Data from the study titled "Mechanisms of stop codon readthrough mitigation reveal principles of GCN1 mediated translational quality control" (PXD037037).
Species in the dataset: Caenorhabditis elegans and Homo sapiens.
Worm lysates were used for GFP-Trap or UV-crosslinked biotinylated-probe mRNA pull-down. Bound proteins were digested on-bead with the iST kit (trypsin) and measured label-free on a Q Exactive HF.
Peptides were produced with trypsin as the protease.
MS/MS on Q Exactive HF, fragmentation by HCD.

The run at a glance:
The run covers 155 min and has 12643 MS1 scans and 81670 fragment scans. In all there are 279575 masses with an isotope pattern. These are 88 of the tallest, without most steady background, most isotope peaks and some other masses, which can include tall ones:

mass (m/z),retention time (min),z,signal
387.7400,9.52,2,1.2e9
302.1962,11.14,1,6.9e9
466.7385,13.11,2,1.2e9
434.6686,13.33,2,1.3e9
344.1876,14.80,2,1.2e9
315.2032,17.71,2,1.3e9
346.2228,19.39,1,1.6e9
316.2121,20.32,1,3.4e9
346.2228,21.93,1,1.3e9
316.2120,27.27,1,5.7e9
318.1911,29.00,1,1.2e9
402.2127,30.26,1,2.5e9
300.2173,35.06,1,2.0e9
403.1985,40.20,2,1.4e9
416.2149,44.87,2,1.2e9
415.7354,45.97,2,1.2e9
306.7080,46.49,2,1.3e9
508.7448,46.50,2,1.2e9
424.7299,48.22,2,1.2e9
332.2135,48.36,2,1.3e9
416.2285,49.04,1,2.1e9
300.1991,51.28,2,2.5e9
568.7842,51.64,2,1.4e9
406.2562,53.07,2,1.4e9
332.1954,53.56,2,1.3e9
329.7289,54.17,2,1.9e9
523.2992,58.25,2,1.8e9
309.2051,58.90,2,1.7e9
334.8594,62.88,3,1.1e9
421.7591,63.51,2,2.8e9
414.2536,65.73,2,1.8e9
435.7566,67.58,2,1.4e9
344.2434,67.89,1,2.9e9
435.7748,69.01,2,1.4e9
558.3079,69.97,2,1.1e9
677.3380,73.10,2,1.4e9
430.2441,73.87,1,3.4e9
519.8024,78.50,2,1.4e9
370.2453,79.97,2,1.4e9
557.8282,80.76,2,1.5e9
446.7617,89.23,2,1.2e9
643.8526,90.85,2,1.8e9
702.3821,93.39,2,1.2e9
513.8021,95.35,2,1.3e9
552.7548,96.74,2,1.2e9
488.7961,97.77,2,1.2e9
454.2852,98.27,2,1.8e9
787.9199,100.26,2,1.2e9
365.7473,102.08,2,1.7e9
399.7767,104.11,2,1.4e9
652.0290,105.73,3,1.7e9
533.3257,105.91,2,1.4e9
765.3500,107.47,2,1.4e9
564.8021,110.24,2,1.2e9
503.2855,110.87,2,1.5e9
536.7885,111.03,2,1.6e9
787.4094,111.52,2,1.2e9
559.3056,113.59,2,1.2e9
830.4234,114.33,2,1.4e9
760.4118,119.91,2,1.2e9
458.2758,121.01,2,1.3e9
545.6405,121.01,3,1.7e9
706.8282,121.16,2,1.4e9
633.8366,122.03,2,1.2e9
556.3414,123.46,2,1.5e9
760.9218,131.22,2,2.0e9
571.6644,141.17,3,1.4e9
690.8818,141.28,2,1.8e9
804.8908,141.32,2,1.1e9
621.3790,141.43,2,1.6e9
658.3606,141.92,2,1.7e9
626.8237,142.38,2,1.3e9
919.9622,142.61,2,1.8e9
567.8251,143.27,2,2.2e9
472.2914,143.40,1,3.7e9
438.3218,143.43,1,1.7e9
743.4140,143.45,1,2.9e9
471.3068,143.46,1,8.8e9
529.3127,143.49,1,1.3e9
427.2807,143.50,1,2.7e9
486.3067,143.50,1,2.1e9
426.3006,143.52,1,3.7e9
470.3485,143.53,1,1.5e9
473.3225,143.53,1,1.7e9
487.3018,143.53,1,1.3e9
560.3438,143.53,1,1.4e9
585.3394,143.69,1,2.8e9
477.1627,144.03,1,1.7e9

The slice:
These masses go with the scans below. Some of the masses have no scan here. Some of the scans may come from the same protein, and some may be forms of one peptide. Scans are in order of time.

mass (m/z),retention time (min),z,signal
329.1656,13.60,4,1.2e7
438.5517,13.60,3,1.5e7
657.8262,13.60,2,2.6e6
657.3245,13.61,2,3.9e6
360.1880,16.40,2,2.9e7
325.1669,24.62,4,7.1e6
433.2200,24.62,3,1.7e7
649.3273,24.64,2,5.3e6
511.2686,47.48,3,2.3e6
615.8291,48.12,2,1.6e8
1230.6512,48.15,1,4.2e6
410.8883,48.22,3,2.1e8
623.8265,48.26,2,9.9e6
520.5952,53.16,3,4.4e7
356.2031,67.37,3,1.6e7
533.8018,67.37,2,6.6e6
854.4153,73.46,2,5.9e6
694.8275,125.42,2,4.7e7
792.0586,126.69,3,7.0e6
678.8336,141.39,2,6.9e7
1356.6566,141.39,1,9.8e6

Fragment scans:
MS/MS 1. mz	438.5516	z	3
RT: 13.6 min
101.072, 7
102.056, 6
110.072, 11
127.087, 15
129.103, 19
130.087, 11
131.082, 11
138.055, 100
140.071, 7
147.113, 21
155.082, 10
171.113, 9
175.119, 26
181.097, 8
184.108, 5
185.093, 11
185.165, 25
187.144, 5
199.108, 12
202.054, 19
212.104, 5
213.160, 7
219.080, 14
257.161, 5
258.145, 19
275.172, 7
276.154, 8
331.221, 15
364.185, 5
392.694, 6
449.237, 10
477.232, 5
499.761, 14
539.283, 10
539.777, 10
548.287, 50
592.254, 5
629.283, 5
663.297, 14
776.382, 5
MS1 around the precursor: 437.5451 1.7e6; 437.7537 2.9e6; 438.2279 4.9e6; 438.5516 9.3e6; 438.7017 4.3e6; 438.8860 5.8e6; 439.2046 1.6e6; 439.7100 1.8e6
Labelled peaks: y(1) at 175.119; y(2) at 331.221; y(6)++ at 364.185; y(7)++ at 392.694; y(8)++ at 449.237; y(9)++ at 499.761; y(10)++ at 548.287; b(2) at 219.080; y(10)-H2O++ at 539.283; y(10)-NH3++ at 539.777; b(2)-CH4SO at 155.082; imm. H at 110.072
Candidate sequences:
#1 AM[Oxidation]PTIGHGSDRR [99%]
Source protein: 60S ribosomal protein L32 (rpl-32, Q22716)
Probably mixed in: VLADSDQK (2+), giving y(1) at 147.113; b(2) at 213.160; y(2) at 275.172; y(4) at 477.232; y(5) at 592.254; y(6) at 663.297; y(7) at 776.382

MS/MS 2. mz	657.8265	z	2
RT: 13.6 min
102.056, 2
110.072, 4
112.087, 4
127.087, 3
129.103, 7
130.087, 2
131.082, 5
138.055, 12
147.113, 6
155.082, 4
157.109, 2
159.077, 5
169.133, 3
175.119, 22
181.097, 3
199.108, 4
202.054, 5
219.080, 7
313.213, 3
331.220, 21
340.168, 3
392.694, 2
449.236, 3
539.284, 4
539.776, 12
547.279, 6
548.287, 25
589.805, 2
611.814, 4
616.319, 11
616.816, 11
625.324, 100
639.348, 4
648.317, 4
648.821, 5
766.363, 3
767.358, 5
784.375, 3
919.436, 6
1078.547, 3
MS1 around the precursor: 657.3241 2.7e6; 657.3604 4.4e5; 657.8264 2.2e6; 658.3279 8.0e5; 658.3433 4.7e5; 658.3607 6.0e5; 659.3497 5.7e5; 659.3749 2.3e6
Labelled peaks: y(1) at 175.119; y(2) at 331.220; y(7) at 784.375; y(7)++ at 392.694; y(8)++ at 449.236; y(10)++ at 548.287; b(2) at 219.080; y(1)-H2O at 157.109; y(2)-H2O at 313.213; y(7)-NH3 at 767.358; y(10)-NH3 at 1078.547; y(10)-H2O++ at 539.284; y(10)-NH3++ at 539.776; b(2)-CH4SO at 155.082; precursor-CH4SO++ at 625.324; precursor-H2O++ at 648.317; imm. H at 110.072; imm. R-NH3 at 112.087; precursor-H2O++ isotope at 648.821
Candidate sequences:
#1 AM[Oxidation]PTIGHGSDRR with an M+1 precursor [85%]
#2 something unlisted [15%]
Source protein: 60S ribosomal protein L32 (rpl-32, Q22716)

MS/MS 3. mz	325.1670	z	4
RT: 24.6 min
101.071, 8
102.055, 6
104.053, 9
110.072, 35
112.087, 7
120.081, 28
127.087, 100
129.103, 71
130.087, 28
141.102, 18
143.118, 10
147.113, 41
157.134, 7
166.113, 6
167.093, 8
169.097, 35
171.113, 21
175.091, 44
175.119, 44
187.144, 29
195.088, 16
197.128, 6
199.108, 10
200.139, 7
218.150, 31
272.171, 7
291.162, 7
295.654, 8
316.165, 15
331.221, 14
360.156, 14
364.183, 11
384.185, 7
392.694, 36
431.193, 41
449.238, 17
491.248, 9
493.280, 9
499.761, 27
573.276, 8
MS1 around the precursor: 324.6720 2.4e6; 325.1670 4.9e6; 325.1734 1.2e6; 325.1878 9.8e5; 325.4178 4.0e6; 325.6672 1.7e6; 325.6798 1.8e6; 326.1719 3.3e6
Compared with scan 1, the neutral mass is about 15.99 Da lighter. The peaks in common include scan 1's y(1), y(2), y(6)++, y(7)++, y(8)++ and y(9)++.
Labelled peaks: y(1) at 175.119; y(2) at 331.221; y(2)++ at 166.113; y(5)++ at 295.654; y(6)++ at 364.183; y(7)++ at 392.694; y(8)++ at 449.238; y(9)++ at 499.761; y(5)-NH3 at 573.276; y(7)-NH3++ at 384.185; y(9)-NH3++ at 491.248; a(2) at 175.091; imm. M at 104.053; imm. H at 110.072; imm. R-NH3 at 112.087
Candidate sequences:
#1 AMPTIGHGSDRR [99%]
Source protein: 60S ribosomal protein L32 (rpl-32, Q22716)

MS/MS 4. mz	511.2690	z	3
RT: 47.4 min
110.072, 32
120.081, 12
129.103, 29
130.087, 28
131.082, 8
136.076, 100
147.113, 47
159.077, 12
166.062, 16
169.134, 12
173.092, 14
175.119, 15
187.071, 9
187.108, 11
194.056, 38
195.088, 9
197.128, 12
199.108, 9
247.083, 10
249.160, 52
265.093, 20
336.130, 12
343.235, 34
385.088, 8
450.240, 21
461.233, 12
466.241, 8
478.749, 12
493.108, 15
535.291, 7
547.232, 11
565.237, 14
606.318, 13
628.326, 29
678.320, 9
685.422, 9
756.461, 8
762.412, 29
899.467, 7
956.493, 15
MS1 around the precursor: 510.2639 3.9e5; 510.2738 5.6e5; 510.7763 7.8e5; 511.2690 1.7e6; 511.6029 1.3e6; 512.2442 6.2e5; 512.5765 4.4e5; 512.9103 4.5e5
Labelled peaks: y(1) at 175.119; y(5) at 606.318; y(7) at 762.412; y(8) at 899.467; y(8)++ at 450.240; y(9) at 956.493; y(9)++ at 478.749; y(10)++ at 535.291; y(12)++ at 628.326; a(2) at 249.160; internal SA-CO at 131.082; internal SA at 159.077; internal GE at 187.071; internal VS at 187.108; internal GH at 195.088; imm. H at 110.072; imm. Y at 136.076
Candidate sequences:
#1 YIGEIGHGVSAK[Carboxymethyl]SR [70%]
#2 something unlisted [30%]
Source protein: 60S ribosomal protein L32 (rpl-32, Q22716), if the peptide is right

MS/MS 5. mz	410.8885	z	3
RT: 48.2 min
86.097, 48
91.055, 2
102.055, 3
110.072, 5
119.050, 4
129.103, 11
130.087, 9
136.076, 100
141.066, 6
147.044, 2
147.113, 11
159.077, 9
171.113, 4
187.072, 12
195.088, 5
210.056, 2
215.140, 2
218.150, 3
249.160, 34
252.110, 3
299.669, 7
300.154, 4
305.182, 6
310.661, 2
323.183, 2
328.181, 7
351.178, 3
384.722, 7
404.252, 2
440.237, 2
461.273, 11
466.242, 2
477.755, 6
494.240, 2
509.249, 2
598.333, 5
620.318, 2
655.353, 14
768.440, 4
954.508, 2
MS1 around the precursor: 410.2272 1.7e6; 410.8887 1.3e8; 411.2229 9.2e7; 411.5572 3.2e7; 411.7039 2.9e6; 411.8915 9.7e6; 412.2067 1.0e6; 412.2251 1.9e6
Labelled peaks: y(1) at 147.113; y(2) at 218.150; y(3) at 305.182; y(4) at 404.252; y(5) at 461.273; y(6) at 598.333; y(6)++ at 299.669; y(7) at 655.353; y(7)++ at 328.181; y(8) at 768.440; y(8)++ at 384.722; y(10) at 954.508; y(10)++ at 477.755; y(1)-H2O at 129.103; y(1)-NH3 at 130.087; y(9)-H2O++ at 440.237; a(2) at 249.160; internal SA-H2O at 141.066; internal SA at 159.077; internal IG at 171.113; internal GE at 187.072; internal GH at 195.088; internal GHG at 252.110; internal IGE at 300.154; internal GHGV at 351.178; imm. L/I at 86.097; imm. E at 102.055; imm. H at 110.072; imm. Y at 136.076
Candidate sequences:
#1 YIGEIGHGVSAK [99%]
Source protein: 60S ribosomal protein L32 (rpl-32, Q22716)

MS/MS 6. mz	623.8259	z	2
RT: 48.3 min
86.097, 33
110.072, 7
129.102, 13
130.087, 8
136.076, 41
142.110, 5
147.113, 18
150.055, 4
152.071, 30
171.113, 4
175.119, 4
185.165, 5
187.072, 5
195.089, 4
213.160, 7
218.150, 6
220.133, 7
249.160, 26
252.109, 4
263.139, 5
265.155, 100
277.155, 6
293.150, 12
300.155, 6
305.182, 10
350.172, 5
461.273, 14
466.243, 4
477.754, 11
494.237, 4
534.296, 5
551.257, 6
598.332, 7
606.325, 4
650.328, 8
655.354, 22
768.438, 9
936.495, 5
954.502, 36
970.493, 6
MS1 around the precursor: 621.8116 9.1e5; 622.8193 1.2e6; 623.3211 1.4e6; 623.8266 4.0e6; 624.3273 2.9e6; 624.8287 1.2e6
Labelled peaks: no ion series assigned
Candidate sequences: no peptide assigned

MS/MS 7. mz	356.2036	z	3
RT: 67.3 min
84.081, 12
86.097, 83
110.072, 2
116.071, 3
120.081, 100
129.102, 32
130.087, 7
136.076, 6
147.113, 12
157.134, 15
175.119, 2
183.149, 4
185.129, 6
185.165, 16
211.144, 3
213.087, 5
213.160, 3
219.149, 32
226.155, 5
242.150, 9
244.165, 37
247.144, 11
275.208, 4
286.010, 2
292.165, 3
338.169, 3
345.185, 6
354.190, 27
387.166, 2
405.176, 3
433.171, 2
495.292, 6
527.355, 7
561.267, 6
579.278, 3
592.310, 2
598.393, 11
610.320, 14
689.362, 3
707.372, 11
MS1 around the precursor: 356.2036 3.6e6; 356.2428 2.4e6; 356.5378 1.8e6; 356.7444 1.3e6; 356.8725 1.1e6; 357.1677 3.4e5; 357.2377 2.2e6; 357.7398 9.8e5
Labelled peaks: y(1) at 147.113; y(2) at 275.208; y(4) at 495.292; y(5) at 610.320; y(6) at 707.372; y(6)++ at 354.190; b(2) at 247.144; y(1)-H2O at 129.102; y(1)-NH3 at 130.087; a(2) at 219.149; internal LP-CO at 183.149; internal VL-CO at 185.165; internal LP at 211.144; internal PN[Deamidated] at 213.087; internal VL at 213.160; internal YK at 292.165; internal PN[Deamidated]GY at 433.171; internal PN[Deamidated]GYK at 561.267; imm. K-NH3 at 84.081; imm. L/I at 86.097; imm. F at 120.081; imm. Y at 136.076
Candidate sequences:
#1 FVLPN[Deamidated]GYKK [99%]
Source protein: 60S ribosomal protein L32 (rpl-32, Q22716)

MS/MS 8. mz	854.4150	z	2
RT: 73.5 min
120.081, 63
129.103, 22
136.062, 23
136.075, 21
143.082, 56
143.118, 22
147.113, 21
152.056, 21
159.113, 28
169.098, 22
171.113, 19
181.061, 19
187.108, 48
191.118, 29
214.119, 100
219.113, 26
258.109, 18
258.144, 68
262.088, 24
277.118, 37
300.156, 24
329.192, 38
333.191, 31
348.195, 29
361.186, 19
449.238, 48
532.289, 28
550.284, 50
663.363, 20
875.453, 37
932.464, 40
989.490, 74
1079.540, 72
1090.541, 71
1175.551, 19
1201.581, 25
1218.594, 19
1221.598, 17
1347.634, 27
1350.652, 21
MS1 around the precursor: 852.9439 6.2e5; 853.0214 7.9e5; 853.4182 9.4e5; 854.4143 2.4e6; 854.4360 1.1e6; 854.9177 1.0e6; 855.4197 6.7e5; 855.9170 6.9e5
Labelled peaks: y(1) at 147.113; y(5) at 449.238; y(6) at 550.284; y(7) at 663.363; y(9) at 875.453; y(10) at 932.464; y(11) at 989.490; y(12) at 1090.541; y(13) at 1218.594; y(14) at 1347.634; b(2) at 143.082; b(3) at 214.119; b(4) at 361.186; y(1)-H2O at 129.103; y(2)-NH3 at 187.108; y(13)-NH3 at 1201.581; a(4) at 333.191; internal AF-CO at 191.118; internal AF at 219.113; internal EQ at 258.109; internal FE at 277.118; imm. F at 120.081
Candidate sequences:
#1 AAAFEQTGGPDLTTGSGK [99%]
Source protein: Uncharacterized protein ZK632.9 (ZK632.9, P34654)

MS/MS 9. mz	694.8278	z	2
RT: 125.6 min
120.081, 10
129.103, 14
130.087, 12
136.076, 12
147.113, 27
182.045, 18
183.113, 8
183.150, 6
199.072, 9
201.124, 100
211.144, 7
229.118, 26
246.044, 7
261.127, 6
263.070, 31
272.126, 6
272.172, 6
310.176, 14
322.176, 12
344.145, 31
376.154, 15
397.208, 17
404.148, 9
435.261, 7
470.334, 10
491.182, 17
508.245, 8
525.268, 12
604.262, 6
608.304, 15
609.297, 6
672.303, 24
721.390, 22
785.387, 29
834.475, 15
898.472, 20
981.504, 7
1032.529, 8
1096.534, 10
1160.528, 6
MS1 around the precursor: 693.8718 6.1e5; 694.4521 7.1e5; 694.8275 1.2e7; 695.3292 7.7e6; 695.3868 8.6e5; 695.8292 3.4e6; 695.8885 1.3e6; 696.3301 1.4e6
Labelled peaks: y(1) at 147.113; y(2) at 310.176; y(3) at 397.208; y(4) at 525.268; y(5) at 672.303; y(6) at 785.387; y(7) at 898.472; y(9) at 1160.528; b(2) at 229.118; b(3) at 344.145; b(4) at 491.182; b(5) at 604.262; y(1)-H2O at 129.103; y(1)-NH3 at 130.087; y(4)-NH3 at 508.245; y(5)-CH4SO at 608.304; y(6)-CH4SO at 721.390; y(7)-CH4SO at 834.475; y(8)-CH4SO at 981.504; y(9)-CH4SO at 1096.534; a(2) at 201.124; internal M[Oxidation]L at 261.127; internal DM[Oxidation] at 263.070; internal LDM[Oxidation] at 376.154; imm. Y at 136.076
Candidate sequences:
#1 DLDM[Oxidation]LLM[Oxidation]QSYK [99%]
Source protein: 60S ribosomal protein L32 (rpl-32, Q22716)

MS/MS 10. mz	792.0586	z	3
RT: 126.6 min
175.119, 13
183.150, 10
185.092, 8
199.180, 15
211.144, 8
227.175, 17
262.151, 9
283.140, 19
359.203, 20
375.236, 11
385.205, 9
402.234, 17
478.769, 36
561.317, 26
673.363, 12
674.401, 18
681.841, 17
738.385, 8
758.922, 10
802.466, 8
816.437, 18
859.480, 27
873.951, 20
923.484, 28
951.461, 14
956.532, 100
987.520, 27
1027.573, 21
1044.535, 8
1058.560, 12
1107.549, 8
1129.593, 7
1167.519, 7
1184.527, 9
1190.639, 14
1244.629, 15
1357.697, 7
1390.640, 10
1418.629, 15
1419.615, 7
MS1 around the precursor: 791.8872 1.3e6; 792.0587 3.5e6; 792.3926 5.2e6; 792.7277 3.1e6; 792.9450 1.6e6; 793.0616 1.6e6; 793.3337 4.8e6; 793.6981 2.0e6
Labelled peaks: y(1) at 175.119; y(2) at 262.151; y(3) at 375.236; y(4) at 561.317; y(5) at 674.401; y(6) at 802.466; y(7) at 859.480; y(8) at 956.532; y(8)++ at 478.769; y(9) at 1027.573; y(10) at 1190.639; y(13)++ at 758.922; y(14)++ at 816.437; y(15)++ at 873.951; y(16)++ at 923.484; y(17)++ at 987.520; y(18)++ at 1044.535; b(11) at 1184.527; b(13) at 1418.629; a(13) at 1390.640; internal PGQ at 283.140
Candidate sequences:
#1 GDNNQVDDRGLYAPGQLWLSR [99%]
Source protein: Signal peptidase complex catalytic subunit SEC11 (sec-11, Q9N3D0)

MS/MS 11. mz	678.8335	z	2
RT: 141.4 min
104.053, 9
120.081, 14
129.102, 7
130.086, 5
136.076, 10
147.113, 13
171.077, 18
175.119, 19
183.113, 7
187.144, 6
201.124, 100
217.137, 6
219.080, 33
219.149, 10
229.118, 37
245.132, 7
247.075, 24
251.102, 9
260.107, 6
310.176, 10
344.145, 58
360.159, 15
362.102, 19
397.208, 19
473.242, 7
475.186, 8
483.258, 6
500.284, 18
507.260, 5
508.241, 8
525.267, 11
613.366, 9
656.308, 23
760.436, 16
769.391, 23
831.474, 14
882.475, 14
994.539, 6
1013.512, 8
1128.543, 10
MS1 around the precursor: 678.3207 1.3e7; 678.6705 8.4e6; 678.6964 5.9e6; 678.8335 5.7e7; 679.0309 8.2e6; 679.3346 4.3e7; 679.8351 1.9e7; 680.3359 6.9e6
Against scan 9, the neutral mass is about 31.99 Da lighter. The peaks in common include that scan's b(2), b(3), y(1), y(2), y(3) and y(4). Shifted by that mass: that scan's y(9) to 1128.543.
Labelled peaks: y(1) at 147.113; y(2) at 310.176; y(3) at 397.208; y(4) at 525.267; y(5) at 656.308; y(6) at 769.391; y(7) at 882.475; y(8) at 1013.512; y(8)++ at 507.260; y(9) at 1128.543; b(2) at 229.118; b(3) at 344.145; b(4) at 475.186; y(1)-H2O at 129.102; y(1)-NH3 at 130.086; y(4)-NH3 at 508.241; a(2) at 201.124; internal ML-CO at 217.137; internal DM-CO at 219.080; internal ML at 245.132; internal DM at 247.075; internal SY at 251.102; internal MQ at 260.107; internal LDM at 360.159; internal LDML at 473.242; imm. M at 104.053; imm. Y at 136.076
Candidate sequences:
#1 DLDMLLMQSYK [99%]
Source protein: 60S ribosomal protein L32 (rpl-32, Q22716)

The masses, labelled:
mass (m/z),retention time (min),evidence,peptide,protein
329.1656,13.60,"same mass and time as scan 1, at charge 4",AM[Oxidation]PTIGHGSDRR,rpl-32
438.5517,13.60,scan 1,AM[Oxidation]PTIGHGSDRR,rpl-32
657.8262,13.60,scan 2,AM[Oxidation]PTIGHGSDRR with an M+1 precursor,rpl-32
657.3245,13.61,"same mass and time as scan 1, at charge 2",AM[Oxidation]PTIGHGSDRR,rpl-32
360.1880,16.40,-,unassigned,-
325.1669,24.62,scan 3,AMPTIGHGSDRR,rpl-32
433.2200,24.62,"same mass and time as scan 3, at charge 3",AMPTIGHGSDRR,rpl-32
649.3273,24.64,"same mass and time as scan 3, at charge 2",AMPTIGHGSDRR,rpl-32
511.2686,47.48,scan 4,YIGEIGHGVSAK[Carboxymethyl]SR (uncertain),"rpl-32, if the peptide is right"
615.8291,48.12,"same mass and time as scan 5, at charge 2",YIGEIGHGVSAK,rpl-32
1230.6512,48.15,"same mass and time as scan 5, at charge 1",YIGEIGHGVSAK,rpl-32
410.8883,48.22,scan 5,YIGEIGHGVSAK,rpl-32
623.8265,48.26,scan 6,unassigned,-
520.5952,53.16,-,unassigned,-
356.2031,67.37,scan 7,FVLPN[Deamidated]GYKK,rpl-32
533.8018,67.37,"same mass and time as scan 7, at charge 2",FVLPN[Deamidated]GYKK,rpl-32
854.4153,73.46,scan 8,AAAFEQTGGPDLTTGSGK,ZK632.9
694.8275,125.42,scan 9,DLDM[Oxidation]LLM[Oxidation]QSYK,rpl-32
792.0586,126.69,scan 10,GDNNQVDDRGLYAPGQLWLSR,sec-11
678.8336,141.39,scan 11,DLDMLLMQSYK,rpl-32
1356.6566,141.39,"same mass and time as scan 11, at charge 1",DLDMLLMQSYK,rpl-32

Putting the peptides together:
- Scans 1, 2, 3, 5, 7, 9 and 11: 4 peptides of 60S ribosomal protein L32 (rpl-32, Q22716). These scans cover residues 53-64, 67-75 and 83-105 of its 134 residues. Scan 4 may belong here too.